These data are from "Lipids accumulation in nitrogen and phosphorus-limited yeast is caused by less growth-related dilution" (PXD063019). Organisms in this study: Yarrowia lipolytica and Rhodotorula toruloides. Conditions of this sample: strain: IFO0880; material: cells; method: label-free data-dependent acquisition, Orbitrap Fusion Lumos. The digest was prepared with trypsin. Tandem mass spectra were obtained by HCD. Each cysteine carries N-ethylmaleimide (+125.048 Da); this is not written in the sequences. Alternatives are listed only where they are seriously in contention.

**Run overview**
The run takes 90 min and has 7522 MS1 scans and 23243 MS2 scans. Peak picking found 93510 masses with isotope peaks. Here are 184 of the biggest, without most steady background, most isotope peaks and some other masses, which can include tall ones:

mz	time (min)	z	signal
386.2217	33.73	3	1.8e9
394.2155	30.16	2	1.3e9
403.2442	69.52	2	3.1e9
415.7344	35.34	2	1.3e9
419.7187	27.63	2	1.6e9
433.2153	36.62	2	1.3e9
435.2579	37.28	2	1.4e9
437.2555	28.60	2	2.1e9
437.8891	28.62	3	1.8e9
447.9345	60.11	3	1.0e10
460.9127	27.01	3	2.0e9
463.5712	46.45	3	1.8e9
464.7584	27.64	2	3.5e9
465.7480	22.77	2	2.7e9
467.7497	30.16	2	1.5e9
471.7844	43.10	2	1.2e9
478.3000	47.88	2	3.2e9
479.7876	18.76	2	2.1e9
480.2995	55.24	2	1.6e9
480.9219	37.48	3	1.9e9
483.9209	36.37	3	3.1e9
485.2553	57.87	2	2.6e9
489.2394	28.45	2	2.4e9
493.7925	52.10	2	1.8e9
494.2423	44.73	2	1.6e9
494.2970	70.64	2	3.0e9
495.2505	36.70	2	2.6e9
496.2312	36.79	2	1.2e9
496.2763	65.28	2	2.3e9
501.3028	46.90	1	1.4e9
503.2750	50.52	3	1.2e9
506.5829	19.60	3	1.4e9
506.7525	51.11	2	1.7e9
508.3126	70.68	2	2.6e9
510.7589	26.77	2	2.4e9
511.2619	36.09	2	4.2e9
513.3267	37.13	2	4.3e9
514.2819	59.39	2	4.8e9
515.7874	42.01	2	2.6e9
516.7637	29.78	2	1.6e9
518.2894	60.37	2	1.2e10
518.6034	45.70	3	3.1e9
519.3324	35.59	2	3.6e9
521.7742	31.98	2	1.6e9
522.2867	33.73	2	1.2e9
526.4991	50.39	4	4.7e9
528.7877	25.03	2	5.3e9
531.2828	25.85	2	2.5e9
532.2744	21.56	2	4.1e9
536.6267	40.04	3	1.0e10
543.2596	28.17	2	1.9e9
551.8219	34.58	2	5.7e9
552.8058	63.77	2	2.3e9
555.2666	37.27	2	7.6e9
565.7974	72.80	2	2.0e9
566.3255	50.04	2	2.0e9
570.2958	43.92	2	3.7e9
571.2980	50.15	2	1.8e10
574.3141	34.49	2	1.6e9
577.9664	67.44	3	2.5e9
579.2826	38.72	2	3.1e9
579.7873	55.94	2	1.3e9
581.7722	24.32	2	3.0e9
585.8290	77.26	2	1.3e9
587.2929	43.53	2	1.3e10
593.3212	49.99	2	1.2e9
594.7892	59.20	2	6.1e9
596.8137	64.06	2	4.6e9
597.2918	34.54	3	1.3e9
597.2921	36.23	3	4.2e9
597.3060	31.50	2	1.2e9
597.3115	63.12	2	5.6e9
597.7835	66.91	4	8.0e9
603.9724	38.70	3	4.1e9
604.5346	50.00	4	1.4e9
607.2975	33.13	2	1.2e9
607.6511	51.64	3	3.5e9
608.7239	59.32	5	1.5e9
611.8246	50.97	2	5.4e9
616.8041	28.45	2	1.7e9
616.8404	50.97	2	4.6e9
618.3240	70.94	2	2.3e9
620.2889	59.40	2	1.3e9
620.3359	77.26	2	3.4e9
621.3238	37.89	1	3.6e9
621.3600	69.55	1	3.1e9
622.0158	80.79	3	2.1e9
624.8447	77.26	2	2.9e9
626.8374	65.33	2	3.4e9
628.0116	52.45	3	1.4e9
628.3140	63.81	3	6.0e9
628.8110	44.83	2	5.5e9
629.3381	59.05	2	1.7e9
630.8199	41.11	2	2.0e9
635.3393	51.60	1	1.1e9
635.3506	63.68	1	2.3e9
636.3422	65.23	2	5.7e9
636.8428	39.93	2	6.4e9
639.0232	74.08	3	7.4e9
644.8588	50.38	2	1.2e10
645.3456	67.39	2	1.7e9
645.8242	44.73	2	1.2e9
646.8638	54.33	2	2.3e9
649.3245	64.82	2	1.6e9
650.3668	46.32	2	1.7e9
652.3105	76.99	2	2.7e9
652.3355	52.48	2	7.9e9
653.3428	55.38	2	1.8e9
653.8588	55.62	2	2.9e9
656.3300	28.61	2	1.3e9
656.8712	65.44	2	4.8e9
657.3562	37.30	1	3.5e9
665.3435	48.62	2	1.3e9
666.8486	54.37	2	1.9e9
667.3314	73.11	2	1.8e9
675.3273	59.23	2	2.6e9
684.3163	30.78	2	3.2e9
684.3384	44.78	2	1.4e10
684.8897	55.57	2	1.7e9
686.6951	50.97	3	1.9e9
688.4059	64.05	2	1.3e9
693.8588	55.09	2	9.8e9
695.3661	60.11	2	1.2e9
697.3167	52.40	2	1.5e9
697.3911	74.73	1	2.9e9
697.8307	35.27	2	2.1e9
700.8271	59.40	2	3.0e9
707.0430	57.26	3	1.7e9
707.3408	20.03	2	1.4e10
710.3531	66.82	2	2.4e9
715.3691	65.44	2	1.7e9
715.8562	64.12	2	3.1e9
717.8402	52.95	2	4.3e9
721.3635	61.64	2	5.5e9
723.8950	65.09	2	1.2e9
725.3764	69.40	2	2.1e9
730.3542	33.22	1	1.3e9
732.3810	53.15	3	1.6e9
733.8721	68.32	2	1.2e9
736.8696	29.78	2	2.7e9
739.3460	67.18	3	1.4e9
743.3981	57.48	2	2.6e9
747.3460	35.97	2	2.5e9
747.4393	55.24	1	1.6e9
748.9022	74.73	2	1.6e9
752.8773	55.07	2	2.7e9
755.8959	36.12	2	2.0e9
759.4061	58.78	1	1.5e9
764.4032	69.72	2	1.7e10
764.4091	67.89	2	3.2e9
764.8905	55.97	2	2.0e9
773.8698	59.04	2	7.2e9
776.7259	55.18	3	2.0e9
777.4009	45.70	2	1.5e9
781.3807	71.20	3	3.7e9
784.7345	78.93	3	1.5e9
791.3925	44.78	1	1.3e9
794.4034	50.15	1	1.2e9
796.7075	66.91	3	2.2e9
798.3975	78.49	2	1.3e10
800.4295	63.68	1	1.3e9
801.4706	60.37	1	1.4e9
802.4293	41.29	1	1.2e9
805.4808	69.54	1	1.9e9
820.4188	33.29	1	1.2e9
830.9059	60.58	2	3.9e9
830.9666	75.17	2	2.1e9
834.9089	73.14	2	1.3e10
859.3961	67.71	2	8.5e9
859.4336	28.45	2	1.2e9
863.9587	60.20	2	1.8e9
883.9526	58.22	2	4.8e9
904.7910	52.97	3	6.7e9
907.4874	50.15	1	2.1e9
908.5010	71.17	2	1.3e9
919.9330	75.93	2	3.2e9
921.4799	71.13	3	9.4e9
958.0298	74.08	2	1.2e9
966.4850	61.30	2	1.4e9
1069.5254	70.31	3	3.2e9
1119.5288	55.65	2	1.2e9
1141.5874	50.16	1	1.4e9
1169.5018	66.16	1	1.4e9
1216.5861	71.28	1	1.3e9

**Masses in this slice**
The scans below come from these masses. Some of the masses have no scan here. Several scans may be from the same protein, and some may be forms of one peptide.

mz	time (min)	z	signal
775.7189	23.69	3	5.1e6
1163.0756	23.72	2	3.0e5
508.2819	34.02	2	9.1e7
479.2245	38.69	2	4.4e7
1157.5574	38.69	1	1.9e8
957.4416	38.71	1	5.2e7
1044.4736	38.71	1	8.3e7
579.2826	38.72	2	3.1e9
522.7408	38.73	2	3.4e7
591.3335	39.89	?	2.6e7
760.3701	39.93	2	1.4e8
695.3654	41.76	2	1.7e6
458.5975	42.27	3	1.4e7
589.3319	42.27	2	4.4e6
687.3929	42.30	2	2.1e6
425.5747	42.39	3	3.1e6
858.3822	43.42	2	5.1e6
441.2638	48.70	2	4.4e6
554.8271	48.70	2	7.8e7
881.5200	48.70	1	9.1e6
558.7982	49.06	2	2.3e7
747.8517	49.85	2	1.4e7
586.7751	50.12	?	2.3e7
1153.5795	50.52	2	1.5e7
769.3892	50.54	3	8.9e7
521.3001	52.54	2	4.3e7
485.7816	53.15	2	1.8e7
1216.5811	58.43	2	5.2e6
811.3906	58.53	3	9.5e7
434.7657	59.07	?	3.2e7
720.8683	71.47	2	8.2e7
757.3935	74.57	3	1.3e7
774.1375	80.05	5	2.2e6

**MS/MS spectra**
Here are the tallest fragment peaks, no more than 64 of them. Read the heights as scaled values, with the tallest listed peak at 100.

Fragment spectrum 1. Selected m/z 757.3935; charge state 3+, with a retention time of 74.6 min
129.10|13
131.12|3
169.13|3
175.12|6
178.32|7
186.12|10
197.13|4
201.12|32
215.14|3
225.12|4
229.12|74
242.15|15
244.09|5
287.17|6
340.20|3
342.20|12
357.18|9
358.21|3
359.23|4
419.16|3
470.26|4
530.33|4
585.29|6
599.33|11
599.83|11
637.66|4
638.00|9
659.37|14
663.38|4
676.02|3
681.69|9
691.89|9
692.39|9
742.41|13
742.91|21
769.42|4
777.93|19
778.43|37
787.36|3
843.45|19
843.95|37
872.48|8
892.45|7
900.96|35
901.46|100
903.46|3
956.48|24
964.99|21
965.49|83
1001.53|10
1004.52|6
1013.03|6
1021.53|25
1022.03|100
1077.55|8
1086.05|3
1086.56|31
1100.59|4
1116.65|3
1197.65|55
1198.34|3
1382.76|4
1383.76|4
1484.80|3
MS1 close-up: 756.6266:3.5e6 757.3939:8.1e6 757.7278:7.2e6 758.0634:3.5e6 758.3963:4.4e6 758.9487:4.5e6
Ion assignments: {"y1 +R": 175.12, "y4 +ELI": 530.33, "y5 +E": 659.37, "y7 +NV": 872.48, "y8 +E": 1001.53, "y9 +V": 1100.59, "y10 +P": 1197.65, "y10++": 599.33, "y11++ +K": 663.38, "y12 +G": 1382.76, "y12++": 691.89, "y13++ +T": 742.41, "y14++ +A": 777.93, "y15++ +M": 843.45, "y16++ +D": 900.96, "y17++ +Q": 964.99, "y18++ +I": 1021.53, "y19++ +E": 1086.05, "b2 +VE": 229.12, "b3 +I": 342.20, "b4 +Q": 470.26, "b5 +D": 585.29, "b7 +MA": 787.36, "y16-NH3++": 892.45, "y17-NH3++": 956.48, "y18-NH3++": 1013.03, "y19-NH3++": 1077.55, "a2": 201.12, "int(PV-CO)": 169.13, "int(GK)": 186.12, "int(PV)": 197.13, "int(IQ)": 242.15, "int(QD)": 244.09, "int(TGK)": 287.17, "int(IQD)": 357.18, "int(ATGK)": 358.21, "int(DMAT)": 419.16, "y10++ 13C": 599.83, "y12++ 13C": 692.39, "y13++ 13C": 742.91, "y15++ 13C": 843.95, "y12 13C": 1383.76}
Assignment: VEIQDMATGKPVENVEELIR
Assignment confidence: 99%
Close rivals: n/a
From: BY PROTMAP: gi|472586391|gb|EMS23919.1| bud emergence protein 1 [Rhodosporidium toruloides NP11] gi|647397521|emb|CDR40593.1| RHTO0S05e05248g1_1 [Rhodosporidium toruloides] (FGENESH: predicted gene_6.327, A0A0K3CCR1)

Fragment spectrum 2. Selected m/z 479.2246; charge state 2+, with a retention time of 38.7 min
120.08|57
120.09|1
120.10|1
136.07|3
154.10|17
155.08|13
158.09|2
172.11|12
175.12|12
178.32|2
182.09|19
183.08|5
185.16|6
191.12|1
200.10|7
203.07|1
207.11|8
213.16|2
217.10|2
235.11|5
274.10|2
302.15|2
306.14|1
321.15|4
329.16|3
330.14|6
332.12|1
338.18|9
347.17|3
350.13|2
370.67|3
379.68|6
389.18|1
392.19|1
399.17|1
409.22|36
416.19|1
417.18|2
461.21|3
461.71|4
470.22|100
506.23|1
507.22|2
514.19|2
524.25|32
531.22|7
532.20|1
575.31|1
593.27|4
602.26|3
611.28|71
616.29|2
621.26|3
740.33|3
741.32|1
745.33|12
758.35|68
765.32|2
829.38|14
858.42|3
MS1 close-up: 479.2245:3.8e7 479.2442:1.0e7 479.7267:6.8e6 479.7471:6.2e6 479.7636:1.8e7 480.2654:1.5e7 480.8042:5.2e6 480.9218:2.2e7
Ion assignments: {"y1 +R": 175.12, "y2 +Y": 338.18, "y3 +A": 409.22, "y4 +D": 524.25, "y5 +S": 611.28, "y5++": 306.14, "y6 +F": 758.35, "y6++": 379.68, "y7 +A": 829.38, "b2 +QA": 200.10, "b3 +F": 347.17, "y1-NH3": 158.09, "y2-NH3": 321.15, "y3-NH3": 392.19, "y4-H2O": 506.23, "y4-NH3": 507.22, "y5-H2O": 593.27, "y6-H2O": 740.33, "y6-NH3": 741.32, "y6-H2O++": 370.67, "b2-H2O": 182.09, "b2-NH3": 183.08, "b3-H2O": 329.16, "b3-NH3": 330.14, "b4-H2O": 416.19, "b4-NH3": 417.18, "b5-H2O": 531.22, "b5-NH3": 532.20, "b6-H2O": 602.26, "b7-H2O": 765.32, "a2": 172.11, "prec-H2O++": 470.22, "int(SD)": 203.07, "int(FS-CO)": 207.11, "int(FS-H2O)": 217.10, "int(FS)": 235.11, "int(SDA)": 274.10, "int(FSD-H2O)": 332.12, "int(FSD)": 350.13, "imm. F": 120.08, "imm. Y": 136.07}
Assignment: QAFSDAYR
Assignment confidence: 99%
Close rivals: n/a
From: Eukaryotic translation initiation factor 3 subunit H (FGENESH: predicted gene_1.383, A0A0K3C769)

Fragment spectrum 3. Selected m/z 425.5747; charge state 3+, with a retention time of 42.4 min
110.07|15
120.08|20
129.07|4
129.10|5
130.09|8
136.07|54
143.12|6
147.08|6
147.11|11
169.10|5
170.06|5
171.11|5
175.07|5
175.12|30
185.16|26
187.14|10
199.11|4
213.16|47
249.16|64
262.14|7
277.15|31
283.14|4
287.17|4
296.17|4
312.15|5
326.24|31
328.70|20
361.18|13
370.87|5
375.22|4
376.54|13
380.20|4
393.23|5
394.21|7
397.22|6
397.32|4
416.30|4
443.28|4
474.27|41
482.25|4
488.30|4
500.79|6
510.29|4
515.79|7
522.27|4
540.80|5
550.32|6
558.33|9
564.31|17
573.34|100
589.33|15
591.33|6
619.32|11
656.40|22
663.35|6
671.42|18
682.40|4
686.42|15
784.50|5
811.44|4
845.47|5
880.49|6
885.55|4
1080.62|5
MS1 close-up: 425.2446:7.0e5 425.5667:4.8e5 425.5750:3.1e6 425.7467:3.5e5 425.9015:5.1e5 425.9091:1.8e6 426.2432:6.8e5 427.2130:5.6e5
Ion assignments: {"y1 +K": 147.11, "y2 +D": 262.14, "y3 +L": 375.22, "y4 +L": 488.30, "y6 +PA": 656.40, "y6++": 328.70, "y8 +SH": 880.49, "y10 +TV": 1080.62, "y10++": 540.80, "y11++ +P": 589.33, "b3 +PPT": 296.17, "b5 +VS": 482.25, "b6 +H": 619.32, "b8++ +PA": 394.21, "y1-H2O": 129.10, "y1-NH3": 130.09, "a6": 591.33, "imm. H": 110.07}
Assignment: PPTVSHPALLDK
Assignment confidence: 99%
Close rivals: n/a
From: BY PROTMAP: gi|472586391|gb|EMS23919.1| bud emergence protein 1 [Rhodosporidium toruloides NP11] gi|647397521|emb|CDR40593.1| RHTO0S05e05248g1_1 [Rhodosporidium toruloides] (FGENESH: predicted gene_6.327, A0A0K3CCR1)

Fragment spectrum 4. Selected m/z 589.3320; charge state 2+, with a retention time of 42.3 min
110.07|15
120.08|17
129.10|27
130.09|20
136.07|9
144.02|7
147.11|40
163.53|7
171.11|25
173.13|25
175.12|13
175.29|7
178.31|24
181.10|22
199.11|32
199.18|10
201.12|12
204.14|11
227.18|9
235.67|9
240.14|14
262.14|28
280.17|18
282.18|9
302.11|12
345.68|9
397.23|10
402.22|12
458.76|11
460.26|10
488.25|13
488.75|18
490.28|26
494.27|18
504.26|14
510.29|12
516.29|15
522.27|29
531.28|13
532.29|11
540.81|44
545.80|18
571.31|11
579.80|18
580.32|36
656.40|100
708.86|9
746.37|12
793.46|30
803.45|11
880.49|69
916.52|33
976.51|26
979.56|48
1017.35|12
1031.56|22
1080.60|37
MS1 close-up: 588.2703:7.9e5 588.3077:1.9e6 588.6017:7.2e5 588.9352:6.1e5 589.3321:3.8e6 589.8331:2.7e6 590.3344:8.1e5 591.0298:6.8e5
Relative to scan 3, this peptide measures about 97.05 Da lighter. Shared peaks include scan 3's y1, y2, y6, y8, y10 and y10++. Shifted by that mass, divided by the ion's charge: that scan's b3 to 199.11 (b2 here), b6 to 522.27 (b5 here), b8++ to 345.68 (b7++ here).
Ion assignments: {"y1 +K": 147.11, "y2 +D": 262.14, "y6": 656.40, "y7 +H": 793.46, "y7++": 397.23, "y8 +S": 880.49, "y9 +V": 979.56, "y9++": 490.28, "y10 +T": 1080.60, "y10++": 540.81, "b2 +PT": 199.11, "b5 +VSH": 522.27, "b7++ +PA": 345.68, "b8 +L": 803.45, "b8++": 402.22, "b9 +L": 916.52, "b9++": 458.76, "b10 +D": 1031.56, "b10++": 516.29, "y1-H2O": 129.10, "y1-NH3": 130.09, "y10-NH3++": 532.29, "b2-H2O": 181.10, "b3-H2O": 280.17, "b5-H2O": 504.26, "a2": 171.11, "a5": 494.27, "prec-H2O++": 580.32, "int(TV-CO)": 173.13, "int(LL-CO)": 199.18, "int(TV)": 201.12, "int(LL)": 227.18, "int(PAL)": 282.18, "int(PALLD)": 510.29, "imm. H": 110.07}
Assignment: PTVSHPALLDK
Assignment confidence: 99%
Close rivals: n/a
From: BY PROTMAP: gi|472586391|gb|EMS23919.1| bud emergence protein 1 [Rhodosporidium toruloides NP11] gi|647397521|emb|CDR40593.1| RHTO0S05e05248g1_1 [Rhodosporidium toruloides] (FGENESH: predicted gene_6.327, A0A0K3CCR1)

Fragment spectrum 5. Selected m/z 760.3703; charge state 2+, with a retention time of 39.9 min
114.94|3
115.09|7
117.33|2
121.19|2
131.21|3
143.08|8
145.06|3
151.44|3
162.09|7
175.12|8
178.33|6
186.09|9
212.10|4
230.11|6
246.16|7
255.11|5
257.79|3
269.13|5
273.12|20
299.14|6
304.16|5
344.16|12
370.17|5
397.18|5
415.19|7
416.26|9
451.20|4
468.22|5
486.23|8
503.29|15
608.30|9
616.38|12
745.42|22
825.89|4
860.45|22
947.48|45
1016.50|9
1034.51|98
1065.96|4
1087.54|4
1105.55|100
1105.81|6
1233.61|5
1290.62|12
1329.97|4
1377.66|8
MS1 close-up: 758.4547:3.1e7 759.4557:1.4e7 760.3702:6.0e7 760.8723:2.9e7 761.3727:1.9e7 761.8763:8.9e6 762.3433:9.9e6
Ion assignments: {"y1 +R": 175.12, "y2 +A": 246.16, "y4 +GL": 416.26, "y5 +S": 503.29, "y6 +L": 616.38, "y7 +E": 745.42, "y8 +D": 860.45, "y9 +S": 947.48, "y10 +S": 1034.51, "y11 +A": 1105.55, "y12 +Q": 1233.61, "y13 +G": 1290.62, "y14 +S": 1377.66, "b2 +AA": 143.08, "b3 +S": 230.11, "b5 +GQ": 415.19, "b6 +A": 486.23, "y10-H2O": 1016.50, "y11-H2O": 1087.54, "y12-H2O++": 608.30, "b3-H2O": 212.10, "b4-H2O": 269.13, "b5-H2O": 397.18, "b6-H2O": 468.22, "a2": 115.09, "int(SG)": 145.06, "int(GQ)": 186.09, "int(SGQ-H2O)": 255.11, "int(SGQ)": 273.12, "int(ASGQ)": 344.16}
Assignment: AASGQASSDELSGLAR
Assignment confidence: 99%
Close rivals: n/a
From: Uncharacterized protein (FGENESH: predicted gene_5.256, A0A0K3CE81)

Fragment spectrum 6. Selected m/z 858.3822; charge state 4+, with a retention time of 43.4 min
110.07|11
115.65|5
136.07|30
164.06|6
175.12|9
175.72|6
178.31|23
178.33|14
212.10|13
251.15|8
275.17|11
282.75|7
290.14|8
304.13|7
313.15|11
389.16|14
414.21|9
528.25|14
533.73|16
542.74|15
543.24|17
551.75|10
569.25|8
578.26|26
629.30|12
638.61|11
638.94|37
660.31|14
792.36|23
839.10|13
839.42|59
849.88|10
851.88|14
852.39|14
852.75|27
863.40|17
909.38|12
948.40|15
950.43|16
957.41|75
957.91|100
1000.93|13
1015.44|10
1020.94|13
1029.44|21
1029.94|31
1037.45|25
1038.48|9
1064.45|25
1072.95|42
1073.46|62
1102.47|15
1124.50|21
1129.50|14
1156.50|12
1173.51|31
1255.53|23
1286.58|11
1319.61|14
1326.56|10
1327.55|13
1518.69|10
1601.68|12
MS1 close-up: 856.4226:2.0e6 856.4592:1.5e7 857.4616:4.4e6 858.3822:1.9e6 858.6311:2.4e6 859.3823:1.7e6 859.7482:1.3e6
Ion assignments: {"y1 +R": 175.12, "y2 +D": 290.14, "y4 +TH": 528.25, "y5 +T": 629.30, "y6 +Y": 792.36, "y7 +A": 863.40, "y8 +S": 950.43, "y9 +S": 1037.45, "y10 +S": 1124.50, "y11 +M": 1255.53, "y12 +A": 1326.56, "y15 +SST": 1601.68, "y16++ +T": 851.88, "y18++ +PN": 957.41, "y18+++": 638.61, "y19++ +S": 1000.93, "y20++ +G": 1029.44, "y21++ +S": 1072.95, "y22++ +L": 1129.50, "b9": 1015.44, "b10 +S": 1102.47, "b10++": 551.75, "b11 +A": 1173.51, "b12 +L": 1286.58, "y18-H2O++": 948.40, "y20-NH3++": 1020.94, "y21-NH3++": 1064.45, "b10-H2O++": 542.74, "b10-NH3++": 543.24, "b11-NH3": 1156.50, "b11-H2O++": 578.26, "int(PN)": 212.10, "int(HL)": 251.15, "int(PNT)": 313.15, "imm. H": 110.07, "imm. Y": 136.07, "y18++ 13C": 957.91, "y20++ 13C": 1029.94, "y21++ 13C": 1073.46}
Assignment: YPN[+0.9840]HLSNSTSALSGSPNTSSTAMSSSAYTTHDR
Assignment confidence: 45%
Close rivals: YPNHLSN[+0.9840]STSALSGSPNTSSTAMSSSAYTTHDR (45%)
From: dynamin GTPase (FGENESH: predicted gene_9.12, A0A0K3CK64)

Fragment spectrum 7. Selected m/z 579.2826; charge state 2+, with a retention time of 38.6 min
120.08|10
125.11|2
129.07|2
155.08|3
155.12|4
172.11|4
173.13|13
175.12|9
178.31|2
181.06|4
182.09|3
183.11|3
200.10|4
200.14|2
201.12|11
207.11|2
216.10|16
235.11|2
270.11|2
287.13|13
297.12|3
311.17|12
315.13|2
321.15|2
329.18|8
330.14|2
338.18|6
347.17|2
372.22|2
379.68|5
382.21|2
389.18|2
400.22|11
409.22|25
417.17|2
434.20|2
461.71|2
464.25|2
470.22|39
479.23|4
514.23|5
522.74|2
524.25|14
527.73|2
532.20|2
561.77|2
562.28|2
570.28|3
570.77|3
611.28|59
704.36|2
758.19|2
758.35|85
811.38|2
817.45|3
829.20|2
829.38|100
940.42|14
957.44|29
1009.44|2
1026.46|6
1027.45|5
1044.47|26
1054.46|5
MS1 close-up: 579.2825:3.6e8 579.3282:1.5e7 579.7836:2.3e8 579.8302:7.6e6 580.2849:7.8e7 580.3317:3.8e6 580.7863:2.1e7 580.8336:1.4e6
Against scan 2, this peptide measures about 200.12 Da heavier. The two peak together, so the shorter may have broken off the longer in the ion source. Recurring here: that scan's y1, y2, y3, y4, y5, y6, y6++ and y7. Moved by the same mass: scan 2's b2 to 400.22 (b4 here).
Ion assignments: {"y1 +R": 175.12, "y2 +Y": 338.18, "y3 +A": 409.22, "y4 +D": 524.25, "y5 +S": 611.28, "y6 +F": 758.35, "y6++": 379.68, "y7 +A": 829.38, "y8 +Q": 957.44, "y8++": 479.23, "y9 +S": 1044.47, "y9++": 522.74, "b2 +LS": 201.12, "b3 +Q": 329.18, "b4 +A": 400.22, "y2-NH3": 321.15, "y7-H2O": 811.38, "y8-NH3": 940.42, "y8-H2O++": 470.22, "y9-H2O": 1026.46, "y9-NH3": 1027.45, "y9-NH3++": 514.23, "b2-H2O": 183.11, "b3-H2O": 311.17, "b4-H2O": 382.21, "a2": 173.13, "a4": 372.22, "prec-H2O++": 570.28, "prec-NH3++": 570.77, "int(QA-CO)": 172.11, "int(QA)": 200.10, "int(FS-CO)": 207.11, "int(SQ)": 216.10, "int(FS)": 235.11, "int(SQA)": 287.13, "int(QAF)": 347.17, "int(SQAF)": 434.20, "imm. F": 120.08}
Assignment: LSQAFSDAYR
Assignment confidence: 99%
Close rivals: n/a
From: Eukaryotic translation initiation factor 3 subunit H (FGENESH: predicted gene_1.383, A0A0K3C769)

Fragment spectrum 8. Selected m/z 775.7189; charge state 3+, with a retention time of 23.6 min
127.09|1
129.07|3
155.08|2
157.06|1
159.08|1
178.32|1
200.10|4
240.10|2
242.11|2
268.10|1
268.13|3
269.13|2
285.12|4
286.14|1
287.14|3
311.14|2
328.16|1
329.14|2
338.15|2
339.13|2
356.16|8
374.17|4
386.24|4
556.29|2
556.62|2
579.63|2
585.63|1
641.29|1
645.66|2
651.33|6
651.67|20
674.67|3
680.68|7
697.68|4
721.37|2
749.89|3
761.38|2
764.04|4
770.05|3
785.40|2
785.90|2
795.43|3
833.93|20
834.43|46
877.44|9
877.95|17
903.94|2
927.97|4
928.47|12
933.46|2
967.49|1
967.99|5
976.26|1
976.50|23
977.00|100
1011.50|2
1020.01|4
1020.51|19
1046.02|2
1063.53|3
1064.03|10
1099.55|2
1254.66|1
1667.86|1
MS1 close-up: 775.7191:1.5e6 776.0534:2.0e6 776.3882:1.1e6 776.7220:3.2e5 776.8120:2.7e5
Ion assignments: {"y4": 386.24, "y8": 795.43, "y15++": 721.37, "y16++ +G": 749.89, "y17++ +A": 785.40, "y18++ +P": 833.93, "y19++ +S": 877.44, "y20++ +T": 927.97, "y21++ +P": 976.50, "y22++ +S": 1020.01, "y23++ +S": 1063.53, "b2 +GA": 129.07, "b3 +A": 200.10, "b4 +S": 287.14, "b5 +S": 374.17, "y21-H2O++": 967.49, "y21-NH3++": 967.99, "y22-NH3++": 1011.50, "b4-H2O": 269.13, "b5-H2O": 356.16, "b8-H2O": 641.29, "prec-NH3+++": 770.05, "int(SPT-H2O)": 268.13, "int(SPT)": 286.14, "y17++ 13C": 785.90, "y19++ 13C": 877.95}
Assignment: GAASSPTSPAGSTSSGARPPSQPAAK
Assignment confidence: 90%
Close rivals: n/a
From: BY PROTMAP: gi|472586391|gb|EMS23919.1| bud emergence protein 1 [Rhodosporidium toruloides NP11] gi|647397521|emb|CDR40593.1| RHTO0S05e05248g1_1 [Rhodosporidium toruloides] (FGENESH: predicted gene_6.327, A0A0K3CCR1)

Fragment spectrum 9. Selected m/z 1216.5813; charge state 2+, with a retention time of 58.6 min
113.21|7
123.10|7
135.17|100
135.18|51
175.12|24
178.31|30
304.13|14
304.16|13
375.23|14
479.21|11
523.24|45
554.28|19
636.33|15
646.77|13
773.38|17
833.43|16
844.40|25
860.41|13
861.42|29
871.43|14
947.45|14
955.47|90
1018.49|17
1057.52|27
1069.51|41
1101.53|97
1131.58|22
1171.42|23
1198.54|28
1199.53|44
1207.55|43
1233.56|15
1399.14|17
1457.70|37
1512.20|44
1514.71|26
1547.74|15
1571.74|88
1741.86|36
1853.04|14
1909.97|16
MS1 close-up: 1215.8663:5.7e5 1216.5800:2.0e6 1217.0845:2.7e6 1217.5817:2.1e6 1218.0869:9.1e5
Ion assignments: {"y1 +R": 175.12, "y5": 523.24, "y6 +L": 636.33, "y7 +H": 773.38, "y8 +S": 860.41, "y9 +S": 947.45, "y10 +A": 1018.49, "y11 +L": 1131.58, "y15": 1457.70, "y16 +G": 1514.71, "y17 +G": 1571.74, "y19 +GI": 1741.86, "y19++": 871.43, "y21 +PA": 1909.97, "y24++ +GGN": 1069.51, "b9": 861.42, "b21++": 955.47, "b9-NH3": 844.40, "a9": 833.43, "prec-H2O++": 1207.55}
Assignment: FFGGNPAGIGGPGGDLASSHLSSSSR
Assignment confidence: 99%
Close rivals: n/a
From: dynamin GTPase (FGENESH: predicted gene_9.12, A0A0K3CK64)

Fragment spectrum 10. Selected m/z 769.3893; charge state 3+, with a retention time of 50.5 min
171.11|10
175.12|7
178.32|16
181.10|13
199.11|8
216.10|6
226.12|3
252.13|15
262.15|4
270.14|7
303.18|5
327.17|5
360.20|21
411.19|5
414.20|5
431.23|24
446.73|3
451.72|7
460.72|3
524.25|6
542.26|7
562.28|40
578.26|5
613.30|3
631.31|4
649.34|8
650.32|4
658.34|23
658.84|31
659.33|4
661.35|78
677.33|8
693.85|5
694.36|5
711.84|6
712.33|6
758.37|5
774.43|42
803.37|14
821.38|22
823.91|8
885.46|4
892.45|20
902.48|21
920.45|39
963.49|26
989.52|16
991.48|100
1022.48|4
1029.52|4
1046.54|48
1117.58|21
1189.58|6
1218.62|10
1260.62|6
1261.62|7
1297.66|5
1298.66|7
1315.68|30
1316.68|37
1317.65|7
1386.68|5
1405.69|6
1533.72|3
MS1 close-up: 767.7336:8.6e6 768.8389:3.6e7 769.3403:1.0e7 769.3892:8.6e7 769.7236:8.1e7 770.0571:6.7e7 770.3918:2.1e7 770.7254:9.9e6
Ion assignments: {"y1 +R": 175.12, "y3 +GA": 303.18, "y4 +G": 360.20, "y5 +A": 431.23, "y6 +M": 562.28, "y7 +V": 661.35, "y8 +I": 774.43, "y9 +Q": 902.48, "y10 +S": 989.52, "y11 +G": 1046.54, "y12 +A": 1117.58, "y13 +T": 1218.62, "y14 +P": 1315.68, "y14++": 658.34, "y15++ +A": 693.85, "b4": 578.26, "b5 +V": 677.33, "b7 +GS": 821.38, "b7++": 411.19, "b8 +V": 920.45, "b8++": 460.72, "b9 +A": 991.48, "b11 +PT": 1189.58, "b12 +A": 1260.62, "b13 +G": 1317.65, "b13++": 659.33, "y9-NH3": 885.46, "y14-H2O": 1297.66, "y14-NH3": 1298.66, "y14-H2O++": 649.34, "b7-H2O": 803.37, "b8-H2O++": 451.72, "b13-H2O++": 650.32, "a8": 892.45, "a9": 963.49, "int(VA)": 171.11, "int(PT-H2O)": 181.10, "int(PT)": 199.11, "int(SQ)": 216.10, "int(APT-H2O)": 252.13, "int(APT)": 270.14, "int(PTAG)": 327.17, "int(PTAGS)": 414.20, "int(PTAGSQ)": 542.26, "y14++ 13C": 658.84, "y15++ 13C": 694.36, "b12 13C": 1261.62, "y14 13C": 1316.68}
Assignment: YREEVGSVAPTAGSQIVMAGGAR
Assignment confidence: 99%
Close rivals: n/a
From: BY PROTMAP: gi|472586391|gb|EMS23919.1| bud emergence protein 1 [Rhodosporidium toruloides NP11] gi|647397521|emb|CDR40593.1| RHTO0S05e05248g1_1 [Rhodosporidium toruloides] (FGENESH: predicted gene_6.327, A0A0K3CCR1)

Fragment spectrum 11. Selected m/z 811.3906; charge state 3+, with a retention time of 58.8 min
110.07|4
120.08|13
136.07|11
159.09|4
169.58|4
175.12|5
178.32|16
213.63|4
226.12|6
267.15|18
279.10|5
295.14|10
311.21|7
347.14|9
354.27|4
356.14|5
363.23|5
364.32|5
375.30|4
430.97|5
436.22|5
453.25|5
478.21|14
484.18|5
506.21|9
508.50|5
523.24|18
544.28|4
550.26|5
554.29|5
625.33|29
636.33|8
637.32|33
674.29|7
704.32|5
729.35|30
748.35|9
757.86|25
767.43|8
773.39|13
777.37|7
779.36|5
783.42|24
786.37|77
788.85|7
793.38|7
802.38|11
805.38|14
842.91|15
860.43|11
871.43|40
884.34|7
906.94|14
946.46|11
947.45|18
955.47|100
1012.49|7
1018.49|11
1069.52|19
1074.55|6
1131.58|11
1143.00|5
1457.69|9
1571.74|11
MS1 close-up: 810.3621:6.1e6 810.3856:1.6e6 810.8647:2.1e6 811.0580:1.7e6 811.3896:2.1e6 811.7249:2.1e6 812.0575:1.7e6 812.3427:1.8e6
The same neutral mass as scan 9, in a different charge state and at about the same time. Shared peaks include that scan's y8, y9, y10, y11, y15, y17, y19++ and y24++.
Ion assignments: {"y1 +R": 175.12, "y4 +SSS": 436.22, "y5 +S": 523.24, "y6 +L": 636.33, "y7 +H": 773.39, "y8 +S": 860.43, "y9 +S": 947.45, "y10 +A": 1018.49, "y11 +L": 1131.58, "y15": 1457.69, "y15++": 729.35, "y16++ +G": 757.86, "y17 +G": 1571.74, "y17++": 786.37, "y18++ +I": 842.91, "y19++ +G": 871.43, "y20++ +A": 906.94, "y22++ +NP": 1012.49, "y24++ +GG": 1069.52, "b2 +FF": 295.14, "b8": 748.35, "b21++": 955.47, "y17-H2O++": 777.37, "b5-NH3": 506.21, "b7-NH3": 674.29, "b21-H2O++": 946.46, "a2": 267.15, "prec-H2O+++": 805.38, "int(PAG)": 226.12, "int(PAGIGG)": 453.25, "imm. H": 110.07, "imm. F": 120.08}
Assignment: FFGGNPAGIGGPGGDLASSHLSSSSR
Assignment confidence: 99%
Close rivals: n/a
From: dynamin GTPase (FGENESH: predicted gene_9.12, A0A0K3CK64)

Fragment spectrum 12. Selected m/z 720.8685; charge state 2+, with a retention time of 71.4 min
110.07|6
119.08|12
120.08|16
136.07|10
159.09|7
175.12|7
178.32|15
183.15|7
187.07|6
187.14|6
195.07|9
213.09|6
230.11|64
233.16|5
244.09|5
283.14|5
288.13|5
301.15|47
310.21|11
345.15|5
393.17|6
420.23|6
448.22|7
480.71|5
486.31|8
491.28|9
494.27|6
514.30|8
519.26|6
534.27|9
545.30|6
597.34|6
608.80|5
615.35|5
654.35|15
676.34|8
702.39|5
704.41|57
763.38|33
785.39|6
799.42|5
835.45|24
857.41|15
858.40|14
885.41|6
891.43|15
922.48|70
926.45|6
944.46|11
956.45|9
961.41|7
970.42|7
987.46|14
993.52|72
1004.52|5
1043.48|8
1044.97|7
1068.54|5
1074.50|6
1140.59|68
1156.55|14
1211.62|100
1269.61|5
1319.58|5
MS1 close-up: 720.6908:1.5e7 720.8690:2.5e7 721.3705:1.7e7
Ion assignments: {"y1 +R": 175.12, "y4 +TFA": 494.27, "y6 +PI": 704.41, "y7 +M": 835.45, "y8 +S": 922.48, "y9 +A": 993.52, "y10 +F": 1140.59, "y11 +A": 1211.62, "b2 +TQ": 230.11, "b3 +A": 301.15, "b4 +F": 448.22, "b5 +A": 519.26, "b2-NH3": 213.09, "b3-H2O": 283.14, "a4": 420.23, "imm. F": 120.08}
Assignment: TQAFASMPITFAR
Assignment confidence: 99%
Close rivals: n/a
From: Uncharacterized protein (AAT19DRAFT_14635, A0A2T0A8D7)

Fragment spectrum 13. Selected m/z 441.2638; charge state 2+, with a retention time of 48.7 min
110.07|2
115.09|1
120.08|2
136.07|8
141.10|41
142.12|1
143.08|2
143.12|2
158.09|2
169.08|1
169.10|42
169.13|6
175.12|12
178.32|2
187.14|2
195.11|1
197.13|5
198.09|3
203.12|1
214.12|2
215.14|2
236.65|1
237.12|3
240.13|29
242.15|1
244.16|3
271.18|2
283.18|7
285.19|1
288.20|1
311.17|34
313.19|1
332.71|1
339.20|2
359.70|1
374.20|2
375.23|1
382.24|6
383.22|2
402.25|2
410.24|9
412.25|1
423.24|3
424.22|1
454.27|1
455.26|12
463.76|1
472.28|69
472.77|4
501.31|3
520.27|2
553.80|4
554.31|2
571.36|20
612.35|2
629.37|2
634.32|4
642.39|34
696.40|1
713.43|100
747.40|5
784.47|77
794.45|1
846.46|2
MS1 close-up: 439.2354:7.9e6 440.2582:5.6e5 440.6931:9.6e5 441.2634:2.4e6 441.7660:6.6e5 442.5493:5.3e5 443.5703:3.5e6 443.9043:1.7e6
Ion assignments: {"y1 +R": 175.12, "y2 +L": 288.20, "y3 +S": 375.23, "y4 +P": 472.28, "y4++": 236.65, "y5 +V": 571.36, "y6 +A": 642.39, "y7 +A": 713.43, "y8 +A": 784.47, "b2 +PA": 169.10, "b3 +A": 240.13, "b4 +A": 311.17, "b5 +V": 410.24, "y1-NH3": 158.09, "y2-NH3": 271.18, "y4-H2O": 454.27, "y4-NH3": 455.26, "y6-NH3++": 313.19, "y7-NH3": 696.40, "a2": 141.10, "a4": 283.18, "a5": 382.24, "int(AA-CO)": 115.09, "int(AA)": 143.08, "int(VP-CO)": 169.13, "int(VP)": 197.13, "int(AAA)": 214.12, "int(AAV)": 242.15, "int(AAVP)": 339.20}
Assignment: PAAAVPSLR
Assignment confidence: 99%
Close rivals: n/a
From: Uncharacterized protein (AAT19DRAFT_14635, A0A2T0A8D7)

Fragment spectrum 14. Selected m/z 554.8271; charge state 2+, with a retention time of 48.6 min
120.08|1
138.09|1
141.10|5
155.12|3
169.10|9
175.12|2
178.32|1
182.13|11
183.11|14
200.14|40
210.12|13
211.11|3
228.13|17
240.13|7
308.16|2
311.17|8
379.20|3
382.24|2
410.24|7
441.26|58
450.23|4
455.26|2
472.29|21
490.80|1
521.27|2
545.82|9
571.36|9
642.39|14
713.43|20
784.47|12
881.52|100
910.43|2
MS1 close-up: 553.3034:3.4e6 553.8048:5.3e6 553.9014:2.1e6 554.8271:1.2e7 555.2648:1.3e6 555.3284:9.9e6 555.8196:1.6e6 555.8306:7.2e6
Against scan 13, this peptide measures about 227.13 Da heavier. The two peak together, so the shorter may have broken off the longer in the ion source. The peaks in common include scan 13's y1, y4, y5, y6, y7 and y8.
Ion assignments: {"y1 +R": 175.12, "y4 +PSL": 472.29, "y5 +V": 571.36, "y6 +A": 642.39, "y7 +A": 713.43, "y8 +A": 784.47, "y9 +P": 881.52, "y9++": 441.26, "y10++ +V": 490.80, "b2 +QV": 228.13, "y4-NH3": 455.26, "b2-H2O": 210.12, "b2-NH3": 211.11, "b3-NH3": 308.16, "b4-NH3": 379.20, "b5-NH3": 450.23, "b6-NH3": 521.27, "a2": 200.14, "prec-H2O++": 545.82, "int(PA-CO)": 141.10, "int(PA)": 169.10, "int(PAA)": 240.13, "int(PAAA)": 311.17, "int(PAAAV)": 410.24}
Assignment: QVPAAAVPSLR
Assignment confidence: 99%
Close rivals: n/a
From: Uncharacterized protein (AAT19DRAFT_14635, A0A2T0A8D7)

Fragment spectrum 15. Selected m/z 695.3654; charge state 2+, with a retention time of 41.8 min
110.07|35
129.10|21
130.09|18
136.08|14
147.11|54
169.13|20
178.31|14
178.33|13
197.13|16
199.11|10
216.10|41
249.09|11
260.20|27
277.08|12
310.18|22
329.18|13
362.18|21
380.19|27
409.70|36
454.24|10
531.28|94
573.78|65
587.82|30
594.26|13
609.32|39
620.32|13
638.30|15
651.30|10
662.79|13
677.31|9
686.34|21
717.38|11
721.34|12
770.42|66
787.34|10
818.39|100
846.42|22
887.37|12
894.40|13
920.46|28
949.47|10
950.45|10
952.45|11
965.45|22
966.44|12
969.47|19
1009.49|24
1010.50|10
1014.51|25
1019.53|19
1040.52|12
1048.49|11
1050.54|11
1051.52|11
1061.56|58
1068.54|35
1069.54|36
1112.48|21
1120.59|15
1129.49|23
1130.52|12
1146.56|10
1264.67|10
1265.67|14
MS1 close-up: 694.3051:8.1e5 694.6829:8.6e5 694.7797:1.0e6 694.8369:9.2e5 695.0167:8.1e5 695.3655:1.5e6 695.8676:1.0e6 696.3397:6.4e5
Ion assignments: none
Assignment: no confident match

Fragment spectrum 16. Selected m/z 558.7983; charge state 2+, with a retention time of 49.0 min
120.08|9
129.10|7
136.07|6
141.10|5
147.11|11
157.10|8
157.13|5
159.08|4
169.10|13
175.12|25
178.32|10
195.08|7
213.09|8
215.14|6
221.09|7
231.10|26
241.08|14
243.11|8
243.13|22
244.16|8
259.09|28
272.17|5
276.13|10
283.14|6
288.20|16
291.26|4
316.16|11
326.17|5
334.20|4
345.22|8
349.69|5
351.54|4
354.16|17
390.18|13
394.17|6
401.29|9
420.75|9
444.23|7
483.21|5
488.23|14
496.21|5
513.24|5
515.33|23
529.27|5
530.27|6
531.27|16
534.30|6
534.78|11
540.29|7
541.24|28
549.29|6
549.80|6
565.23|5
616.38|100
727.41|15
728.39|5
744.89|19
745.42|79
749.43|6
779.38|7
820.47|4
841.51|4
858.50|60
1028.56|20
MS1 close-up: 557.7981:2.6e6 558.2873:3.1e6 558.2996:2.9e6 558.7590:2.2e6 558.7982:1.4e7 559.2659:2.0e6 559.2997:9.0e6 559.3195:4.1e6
Ion assignments: {"y1 +R": 175.12, "y2 +I": 288.20, "y3 +L": 401.29, "y4 +N": 515.33, "y5 +T": 616.38, "y6 +E": 745.42, "y7 +L": 858.50, "b2 +EE": 259.09, "y6-H2O": 727.41, "y6-NH3": 728.39, "y7-H2O++": 420.75, "b2-H2O": 241.08, "b3-H2O": 354.16, "b4-H2O": 483.21, "a2": 231.10, "prec-H2O++": 549.80, "int(EL-CO)": 215.14, "int(EL)": 243.13}
Assignment: EELETNLIR
Assignment confidence: 99%
Close rivals: n/a
From: dynamin GTPase (FGENESH: predicted gene_9.12, A0A0K3CK64)

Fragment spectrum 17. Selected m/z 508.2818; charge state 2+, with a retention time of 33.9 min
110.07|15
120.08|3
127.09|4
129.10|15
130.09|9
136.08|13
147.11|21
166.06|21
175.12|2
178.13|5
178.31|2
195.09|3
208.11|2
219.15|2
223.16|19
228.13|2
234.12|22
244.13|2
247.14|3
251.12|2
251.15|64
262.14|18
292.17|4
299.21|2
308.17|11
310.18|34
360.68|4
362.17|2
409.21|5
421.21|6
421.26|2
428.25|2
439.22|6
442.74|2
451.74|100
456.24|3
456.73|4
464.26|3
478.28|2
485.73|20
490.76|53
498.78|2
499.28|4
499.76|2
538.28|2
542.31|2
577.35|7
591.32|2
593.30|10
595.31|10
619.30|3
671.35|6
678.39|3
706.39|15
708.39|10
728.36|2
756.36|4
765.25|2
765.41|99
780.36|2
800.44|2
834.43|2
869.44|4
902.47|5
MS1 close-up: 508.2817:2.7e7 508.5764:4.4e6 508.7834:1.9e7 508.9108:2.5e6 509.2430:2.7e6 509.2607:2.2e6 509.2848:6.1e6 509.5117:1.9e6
Ion assignments: {"y1 +K": 147.11, "y2 +Y": 310.18, "y3 +E": 439.22, "y5 +GV": 595.31, "y6 +L": 708.39, "y7 +G": 765.41, "y8 +H": 902.47, "y8++": 451.74, "b2 +LH": 251.15, "b3 +G": 308.17, "b5 +LG": 478.28, "b6 +V": 577.35, "b7 +E": 706.39, "b8 +Y": 869.44, "y1-H2O": 129.10, "y1-NH3": 130.09, "y2-H2O": 292.17, "y3-H2O": 421.21, "y8-H2O++": 442.74, "a2": 223.16, "a7": 678.39, "prec-H2O++": 499.28, "prec-NH3++": 499.76, "int(HG)": 195.09, "int(GLG)": 228.13, "imm. H": 110.07, "imm. Y": 136.08}
Assignment: LHGLGVEYK
Assignment confidence: 99%
Close rivals: n/a
From: BY PROTMAP: gi|647398855|emb|CDR43090.1| RHTO0S07e08196g1_1 [Rhodosporidium toruloides] (FGENESH: predicted gene_7.271, A0A0K3CHQ9)

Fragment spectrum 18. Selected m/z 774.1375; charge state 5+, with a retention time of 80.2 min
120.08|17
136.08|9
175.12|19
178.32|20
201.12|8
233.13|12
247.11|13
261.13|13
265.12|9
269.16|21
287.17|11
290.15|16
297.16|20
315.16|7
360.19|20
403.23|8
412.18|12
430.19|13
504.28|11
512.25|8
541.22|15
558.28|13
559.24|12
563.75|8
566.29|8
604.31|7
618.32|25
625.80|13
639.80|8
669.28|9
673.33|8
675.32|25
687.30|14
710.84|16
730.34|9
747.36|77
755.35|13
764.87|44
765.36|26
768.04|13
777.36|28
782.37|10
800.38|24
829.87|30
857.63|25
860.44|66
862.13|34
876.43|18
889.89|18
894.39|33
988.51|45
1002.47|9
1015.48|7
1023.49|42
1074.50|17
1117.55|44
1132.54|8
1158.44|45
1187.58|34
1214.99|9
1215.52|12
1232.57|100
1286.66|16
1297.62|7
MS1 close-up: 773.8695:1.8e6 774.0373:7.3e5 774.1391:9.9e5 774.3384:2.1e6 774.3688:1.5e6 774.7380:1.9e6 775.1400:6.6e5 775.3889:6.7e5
Ion assignments: {"y1 +R": 175.12, "y6": 604.31, "y10": 1002.47, "y11++ +I": 558.28, "y13++ +SF": 675.32, "y14++ +A": 710.84, "y19++": 1015.48, "y21++ +PH": 1132.54, "y21+++": 755.35, "y7-H2O": 673.33, "y22-H2O++": 1187.58, "b10-H2O": 1158.44, "b20-H2O++": 1214.99, "a2": 265.12, "imm. F": 120.08, "imm. Y": 136.08}
Assignment: EYEEGTHNDTCAQPHYFADIASFISSHSSSPSAR
Assignment confidence: 60%
Close rivals: n/a
From: AB hydrolase-1 domain-containing protein (FGENESH: predicted gene_16.66, A0A0K3CNH1), if the peptide is right

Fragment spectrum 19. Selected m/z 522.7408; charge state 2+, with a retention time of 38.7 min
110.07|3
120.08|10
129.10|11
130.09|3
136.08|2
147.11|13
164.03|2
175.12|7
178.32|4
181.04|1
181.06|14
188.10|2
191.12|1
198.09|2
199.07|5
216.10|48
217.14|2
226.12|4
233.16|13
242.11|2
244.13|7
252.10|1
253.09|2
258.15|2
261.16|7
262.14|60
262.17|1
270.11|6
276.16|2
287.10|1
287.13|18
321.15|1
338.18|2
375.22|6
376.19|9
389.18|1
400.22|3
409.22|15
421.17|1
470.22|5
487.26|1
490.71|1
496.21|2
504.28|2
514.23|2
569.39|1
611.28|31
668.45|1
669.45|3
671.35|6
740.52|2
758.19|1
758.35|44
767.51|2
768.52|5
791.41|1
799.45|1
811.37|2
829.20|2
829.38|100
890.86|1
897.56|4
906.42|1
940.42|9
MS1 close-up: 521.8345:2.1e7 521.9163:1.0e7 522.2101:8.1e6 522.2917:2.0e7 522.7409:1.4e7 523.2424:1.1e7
Compared with scan 2, the neutral mass is about 87.03 Da heavier. Recurring here: scan 2's y1, y2, y3, y5, y6 and y7. Shifted by that mass: scan 2's b2 to 287.13 (b3 here).
Ion assignments: {"y1 +R": 175.12, "y2 +Y": 338.18, "y3 +A": 409.22, "y5 +SD": 611.28, "y6 +F": 758.35, "y7 +A": 829.38, "b2 +SQ": 216.10, "b3 +A": 287.13, "y2-NH3": 321.15, "y7-H2O": 811.37, "y8-NH3": 940.42, "y8-H2O++": 470.22, "b2-H2O": 198.09, "b2-NH3": 199.07, "b3-NH3": 270.11, "a2": 188.10, "prec-NH3++": 514.23, "int(AFSD)": 421.17, "imm. F": 120.08, "imm. Y": 136.08}
Assignment: SQAFSDAYR
Assignment confidence: 99%
Close rivals: n/a
From: Eukaryotic translation initiation factor 3 subunit H (FGENESH: predicted gene_1.383, A0A0K3C769)

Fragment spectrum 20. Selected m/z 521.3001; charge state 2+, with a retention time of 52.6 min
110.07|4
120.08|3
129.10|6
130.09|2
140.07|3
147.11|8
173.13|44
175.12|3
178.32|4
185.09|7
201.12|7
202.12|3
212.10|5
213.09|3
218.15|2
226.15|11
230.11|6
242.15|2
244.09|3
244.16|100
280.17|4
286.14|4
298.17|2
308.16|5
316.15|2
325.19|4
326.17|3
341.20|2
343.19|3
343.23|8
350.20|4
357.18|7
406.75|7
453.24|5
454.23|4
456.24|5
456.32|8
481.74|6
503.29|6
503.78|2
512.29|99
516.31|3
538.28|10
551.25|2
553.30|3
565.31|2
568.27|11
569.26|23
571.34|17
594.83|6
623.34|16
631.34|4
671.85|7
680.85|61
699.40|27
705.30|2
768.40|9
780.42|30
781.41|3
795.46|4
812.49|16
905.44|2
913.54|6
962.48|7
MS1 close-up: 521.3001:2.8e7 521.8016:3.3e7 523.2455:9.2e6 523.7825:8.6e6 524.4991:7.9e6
Ion assignments: {"y1 +K": 147.11, "y2 +P": 244.16, "y3 +V": 343.23, "y4 +L": 456.32, "y5 +D": 571.34, "y6 +Q": 699.40, "y6++": 350.20, "y7 +I": 812.49, "y7++": 406.75, "y8 +T": 913.54, "b2 +QT": 230.11, "b3 +I": 343.19, "y1-H2O": 129.10, "y1-NH3": 130.09, "y2-H2O": 226.15, "y6-H2O++": 341.20, "y7-NH3": 795.46, "b2-H2O": 212.10, "b2-NH3": 213.09, "b3-H2O": 325.19, "b3-NH3": 326.17, "b4-NH3": 454.23, "b5-H2O": 568.27, "b5-NH3": 569.26, "b7-H2O": 780.42, "b7-NH3": 781.41, "a2": 202.12, "prec-H2O++": 512.29, "int(IQ)": 242.15, "int(QD)": 244.09, "int(IQD)": 357.18, "int(QDLV)": 456.24}
Assignment: QTIQDLVPK
Assignment confidence: 99%
Close rivals: n/a
From: dynamin GTPase (FGENESH: predicted gene_9.12, A0A0K3CK64)
Probably co-isolated: SIDGLLGHHDLVER (3+), giving y1 175.12, b2 201.12, b3 316.15, y4 516.31, y5 631.34, y6 768.40, y8 962.48

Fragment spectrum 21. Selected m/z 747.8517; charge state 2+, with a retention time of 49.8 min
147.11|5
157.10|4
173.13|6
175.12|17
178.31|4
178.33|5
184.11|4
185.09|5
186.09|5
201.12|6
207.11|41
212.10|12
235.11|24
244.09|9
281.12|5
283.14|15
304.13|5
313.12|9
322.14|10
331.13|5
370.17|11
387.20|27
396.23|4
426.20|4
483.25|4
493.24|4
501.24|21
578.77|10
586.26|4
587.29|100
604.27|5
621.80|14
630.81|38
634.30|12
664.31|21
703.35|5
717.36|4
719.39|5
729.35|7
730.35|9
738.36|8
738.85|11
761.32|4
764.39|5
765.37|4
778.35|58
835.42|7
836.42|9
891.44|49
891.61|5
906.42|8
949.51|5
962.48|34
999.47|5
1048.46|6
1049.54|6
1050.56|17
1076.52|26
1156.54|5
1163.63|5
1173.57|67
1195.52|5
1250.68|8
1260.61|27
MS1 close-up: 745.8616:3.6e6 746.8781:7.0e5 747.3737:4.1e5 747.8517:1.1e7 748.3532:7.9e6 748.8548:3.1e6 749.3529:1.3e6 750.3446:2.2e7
Ion assignments: {"y1 +R": 175.12, "y3 +PD": 387.20, "y4 +N": 501.24, "y5 +Y": 664.31, "y6 +N": 778.35, "y7 +L": 891.44, "y8 +A": 962.48, "y9 +N": 1076.52, "y10 +P": 1173.57, "y10++": 587.29, "y11 +S": 1260.61, "y11++": 630.81, "b2 +SF": 235.11, "b3 +S": 322.14, "b6 +PNA": 604.27, "b7 +L": 717.36, "y3-NH3": 370.17, "y6-NH3": 761.32, "y10-NH3": 1156.54, "y10-NH3++": 578.77, "y11-H2O++": 621.80, "b3-H2O": 304.13, "b6-H2O": 586.26, "a2": 207.11, "prec-H2O++": 738.85, "int(SP-CO)": 157.10, "int(PN-CO)": 184.11, "int(SP)": 185.09, "int(NA)": 186.09, "int(PN)": 212.10, "int(PNA)": 283.14, "int(PNAL)": 396.23}
Assignment: SFSPNALNYNPDR
Assignment confidence: 99%
Close rivals: n/a
From: BY PROTMAP: gi|472584387|gb|EMS21981.1| transcription regulator [Rhodosporidium toruloides NP11] gi|647395276|emb|CDR36569.1| RHTO0S02e03906g1_1 [Rhodosporidium toruloides] (FGENESH: predicted gene_8.386, A0A0K3CJG5)

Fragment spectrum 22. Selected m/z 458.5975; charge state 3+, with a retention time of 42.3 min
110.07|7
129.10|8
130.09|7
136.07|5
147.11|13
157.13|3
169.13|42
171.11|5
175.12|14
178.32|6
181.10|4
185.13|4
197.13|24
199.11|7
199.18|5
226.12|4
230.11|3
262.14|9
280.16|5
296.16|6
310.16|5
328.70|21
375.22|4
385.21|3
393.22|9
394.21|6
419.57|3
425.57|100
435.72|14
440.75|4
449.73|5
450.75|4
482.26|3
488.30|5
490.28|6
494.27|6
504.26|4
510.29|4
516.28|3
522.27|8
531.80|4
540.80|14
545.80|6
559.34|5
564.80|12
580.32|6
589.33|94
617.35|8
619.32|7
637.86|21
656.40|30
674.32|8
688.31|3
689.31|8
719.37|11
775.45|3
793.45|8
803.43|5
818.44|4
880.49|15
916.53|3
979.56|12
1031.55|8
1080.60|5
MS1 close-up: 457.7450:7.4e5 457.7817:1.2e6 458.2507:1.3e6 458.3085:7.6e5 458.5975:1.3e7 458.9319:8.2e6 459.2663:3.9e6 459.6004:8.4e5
Relative to scan 3, this peptide measures about 99.07 Da heavier. Recurring here: that scan's y3, y4, y6, y6++, y8, y10, y10++ and y11++.
Ion assignments: {"y1 +K": 147.11, "y2 +D": 262.14, "y3 +L": 375.22, "y4 +L": 488.30, "y5 +A": 559.34, "y6 +P": 656.40, "y6++": 328.70, "y7 +H": 793.45, "y8 +S": 880.49, "y8++": 440.75, "y9 +V": 979.56, "y9++": 490.28, "y10 +T": 1080.60, "y10++": 540.80, "y11++ +P": 589.33, "y11+++": 393.22, "y12++ +P": 637.86, "y12+++": 425.57, "b2 +VP": 197.13, "y1-H2O": 129.10, "y1-NH3": 130.09, "y10-H2O++": 531.80, "y11-H2O++": 580.32, "a2": 169.13, "int(AL-CO)": 157.13, "int(PT-CO)": 171.11, "int(PT-H2O)": 181.10, "int(AL)": 185.13, "int(PT)": 199.11, "int(PTVS)": 385.21, "int(PPTVS)": 482.26, "int(PALLD)": 510.29, "int(PTVSH)": 522.27, "int(PPTVSH)": 619.32, "imm. H": 110.07}
Assignment: VPPTVSHPALLDK
Assignment confidence: 99%
Close rivals: n/a
From: BY PROTMAP: gi|472586391|gb|EMS23919.1| bud emergence protein 1 [Rhodosporidium toruloides NP11] gi|647397521|emb|CDR40593.1| RHTO0S05e05248g1_1 [Rhodosporidium toruloides] (FGENESH: predicted gene_6.327, A0A0K3CCR1)

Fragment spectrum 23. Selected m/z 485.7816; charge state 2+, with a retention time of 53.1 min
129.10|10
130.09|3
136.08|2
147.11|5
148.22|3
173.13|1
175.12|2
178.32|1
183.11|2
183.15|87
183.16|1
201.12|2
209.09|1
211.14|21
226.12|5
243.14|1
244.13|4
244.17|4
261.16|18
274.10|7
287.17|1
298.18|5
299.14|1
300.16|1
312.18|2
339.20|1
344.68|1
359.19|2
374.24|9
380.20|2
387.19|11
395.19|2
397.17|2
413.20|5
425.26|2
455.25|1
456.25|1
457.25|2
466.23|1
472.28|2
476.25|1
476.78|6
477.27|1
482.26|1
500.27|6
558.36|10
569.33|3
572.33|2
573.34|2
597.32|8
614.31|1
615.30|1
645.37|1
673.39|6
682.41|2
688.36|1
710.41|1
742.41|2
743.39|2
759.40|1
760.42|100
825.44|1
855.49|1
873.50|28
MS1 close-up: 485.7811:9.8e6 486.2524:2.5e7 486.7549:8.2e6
Ion assignments: {"y1 +K": 147.11, "y6": 558.36, "y7 +D": 673.39, "y8 +S": 760.42, "b2 +IP": 211.14, "b3 +S": 298.18, "b4 +D": 413.20, "y1-H2O": 129.10, "y1-NH3": 130.09, "y8-H2O": 742.41, "y8-NH3": 743.39, "b4-H2O": 395.19, "a2": 183.15, "prec-H2O++": 476.78, "prec-NH3++": 477.27}
Assignment: IPSDGAALVK
Assignment confidence: 45%
Close rivals: PISDGAALVK (20%); PISITTPNK (15%)
From: Proteophosphoglycan ppg4 (FGENESH: predicted gene_2.246, A0A0K3CDG1), if the peptide is right

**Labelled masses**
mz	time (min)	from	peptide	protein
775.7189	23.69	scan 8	GAASSPTSPAGSTSSGARPPSQPAAK	BY PROTMAP: gi|472586391|gb|EMS23919.1| bud emergence protein 1 [Rhodosporidium toruloides NP11] gi|647397521|emb|CDR40593.1| RHTO0S05e05248g1_1 [Rhodosporidium toruloides] (A0A0K3CCR1)
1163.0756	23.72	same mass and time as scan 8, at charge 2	GAASSPTSPAGSTSSGARPPSQPAAK	BY PROTMAP: gi|472586391|gb|EMS23919.1| bud emergence protein 1 [Rhodosporidium toruloides NP11] gi|647397521|emb|CDR40593.1| RHTO0S05e05248g1_1 [Rhodosporidium toruloides] (A0A0K3CCR1)
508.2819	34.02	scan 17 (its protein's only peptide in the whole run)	LHGLGVEYK	BY PROTMAP: gi|647398855|emb|CDR43090.1| RHTO0S07e08196g1_1 [Rhodosporidium toruloides] (A0A0K3CHQ9) (rests on one peptide)
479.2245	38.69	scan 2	QAFSDAYR	Eukaryotic translation initiation factor 3 subunit H (A0A0K3C769)
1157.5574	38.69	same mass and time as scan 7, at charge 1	LSQAFSDAYR	Eukaryotic translation initiation factor 3 subunit H (A0A0K3C769)
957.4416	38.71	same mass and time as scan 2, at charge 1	QAFSDAYR	Eukaryotic translation initiation factor 3 subunit H (A0A0K3C769)
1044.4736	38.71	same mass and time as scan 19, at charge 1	SQAFSDAYR	Eukaryotic translation initiation factor 3 subunit H (A0A0K3C769)
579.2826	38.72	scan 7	LSQAFSDAYR	Eukaryotic translation initiation factor 3 subunit H (A0A0K3C769)
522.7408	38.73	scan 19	SQAFSDAYR	Eukaryotic translation initiation factor 3 subunit H (A0A0K3C769)
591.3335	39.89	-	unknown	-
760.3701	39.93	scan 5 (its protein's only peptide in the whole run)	AASGQASSDELSGLAR	Uncharacterized protein (A0A0K3CE81) (rests on one peptide)
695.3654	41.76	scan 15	unknown	-
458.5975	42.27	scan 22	VPPTVSHPALLDK	BY PROTMAP: gi|472586391|gb|EMS23919.1| bud emergence protein 1 [Rhodosporidium toruloides NP11] gi|647397521|emb|CDR40593.1| RHTO0S05e05248g1_1 [Rhodosporidium toruloides] (A0A0K3CCR1)
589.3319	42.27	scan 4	PTVSHPALLDK	BY PROTMAP: gi|472586391|gb|EMS23919.1| bud emergence protein 1 [Rhodosporidium toruloides NP11] gi|647397521|emb|CDR40593.1| RHTO0S05e05248g1_1 [Rhodosporidium toruloides] (A0A0K3CCR1)
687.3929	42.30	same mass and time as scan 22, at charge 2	VPPTVSHPALLDK	BY PROTMAP: gi|472586391|gb|EMS23919.1| bud emergence protein 1 [Rhodosporidium toruloides NP11] gi|647397521|emb|CDR40593.1| RHTO0S05e05248g1_1 [Rhodosporidium toruloides] (A0A0K3CCR1)
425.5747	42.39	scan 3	PPTVSHPALLDK	BY PROTMAP: gi|472586391|gb|EMS23919.1| bud emergence protein 1 [Rhodosporidium toruloides NP11] gi|647397521|emb|CDR40593.1| RHTO0S05e05248g1_1 [Rhodosporidium toruloides] (A0A0K3CCR1)
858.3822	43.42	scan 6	YPN[+0.9840]HLSNSTSALSGSPNTSSTAMSSSAYTTHDR (site uncertain)	dynamin GTPase (A0A0K3CK64)
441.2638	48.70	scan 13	PAAAVPSLR	Uncharacterized protein (A0A2T0A8D7)
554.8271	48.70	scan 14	QVPAAAVPSLR	Uncharacterized protein (A0A2T0A8D7)
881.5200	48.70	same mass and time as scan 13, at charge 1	PAAAVPSLR	Uncharacterized protein (A0A2T0A8D7)
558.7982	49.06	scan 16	EELETNLIR	dynamin GTPase (A0A0K3CK64)
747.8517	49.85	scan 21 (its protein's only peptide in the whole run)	SFSPNALNYNPDR	BY PROTMAP: gi|472584387|gb|EMS21981.1| transcription regulator [Rhodosporidium toruloides NP11] gi|647395276|emb|CDR36569.1| RHTO0S02e03906g1_1 [Rhodosporidium toruloides] (A0A0K3CJG5) (rests on one peptide)
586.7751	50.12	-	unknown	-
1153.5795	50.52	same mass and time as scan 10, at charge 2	YREEVGSVAPTAGSQIVMAGGAR	BY PROTMAP: gi|472586391|gb|EMS23919.1| bud emergence protein 1 [Rhodosporidium toruloides NP11] gi|647397521|emb|CDR40593.1| RHTO0S05e05248g1_1 [Rhodosporidium toruloides] (A0A0K3CCR1)
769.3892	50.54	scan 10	YREEVGSVAPTAGSQIVMAGGAR	BY PROTMAP: gi|472586391|gb|EMS23919.1| bud emergence protein 1 [Rhodosporidium toruloides NP11] gi|647397521|emb|CDR40593.1| RHTO0S05e05248g1_1 [Rhodosporidium toruloides] (A0A0K3CCR1)
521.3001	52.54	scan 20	QTIQDLVPK	dynamin GTPase (A0A0K3CK64)
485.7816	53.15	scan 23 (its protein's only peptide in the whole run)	IPSDGAALVK (only a guess)	Proteophosphoglycan ppg4 (A0A0K3CDG1), if the peptide is right (rests on one peptide)
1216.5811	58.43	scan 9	FFGGNPAGIGGPGGDLASSHLSSSSR	dynamin GTPase (A0A0K3CK64)
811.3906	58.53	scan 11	FFGGNPAGIGGPGGDLASSHLSSSSR	dynamin GTPase (A0A0K3CK64)
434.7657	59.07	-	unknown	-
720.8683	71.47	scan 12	TQAFASMPITFAR	Uncharacterized protein (A0A2T0A8D7)
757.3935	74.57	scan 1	VEIQDMATGKPVENVEELIR	BY PROTMAP: gi|472586391|gb|EMS23919.1| bud emergence protein 1 [Rhodosporidium toruloides NP11] gi|647397521|emb|CDR40593.1| RHTO0S05e05248g1_1 [Rhodosporidium toruloides] (A0A0K3CCR1)
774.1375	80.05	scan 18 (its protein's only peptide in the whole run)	EYEEGTHNDTCAQPHYFADIASFISSHSSSPSAR (uncertain)	AB hydrolase-1 domain-containing protein (A0A0K3CNH1), if the peptide is right (rests on one peptide)

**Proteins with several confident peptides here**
- Scans 1, 3, 4, 8, 10 and 22: 6 peptides of BY PROTMAP: gi|472586391|gb|EMS23919.1| bud emergence protein 1 [Rhodosporidium toruloides NP11] gi|647397521|emb|CDR40593.1| RHTO0S05e05248g1_1 [Rhodosporidium toruloides] (FGENESH: predicted gene_6.327, A0A0K3CCR1). These scans cover residues 165-190, 248-267, 630-642 and 656-678 of its 703 residues.
- Scans 2, 7 and 19: 3 peptides of Eukaryotic translation initiation factor 3 subunit H (FGENESH: predicted gene_1.383, A0A0K3C769). These scans cover residues 236-245 of its 445 residues.
- Scans 6, 9, 11, 16 and 20: 4 peptides of dynamin GTPase (FGENESH: predicted gene_9.12, A0A0K3CK64). These scans cover residues 643-675, 687-712, 771-779 and 791-799 of its 862 residues.
- Scans 12, 13 and 14: 3 peptides of Uncharacterized protein (AAT19DRAFT_14635, A0A2T0A8D7). These scans cover residues 696-708 and 1086-1096 of its 1241 residues.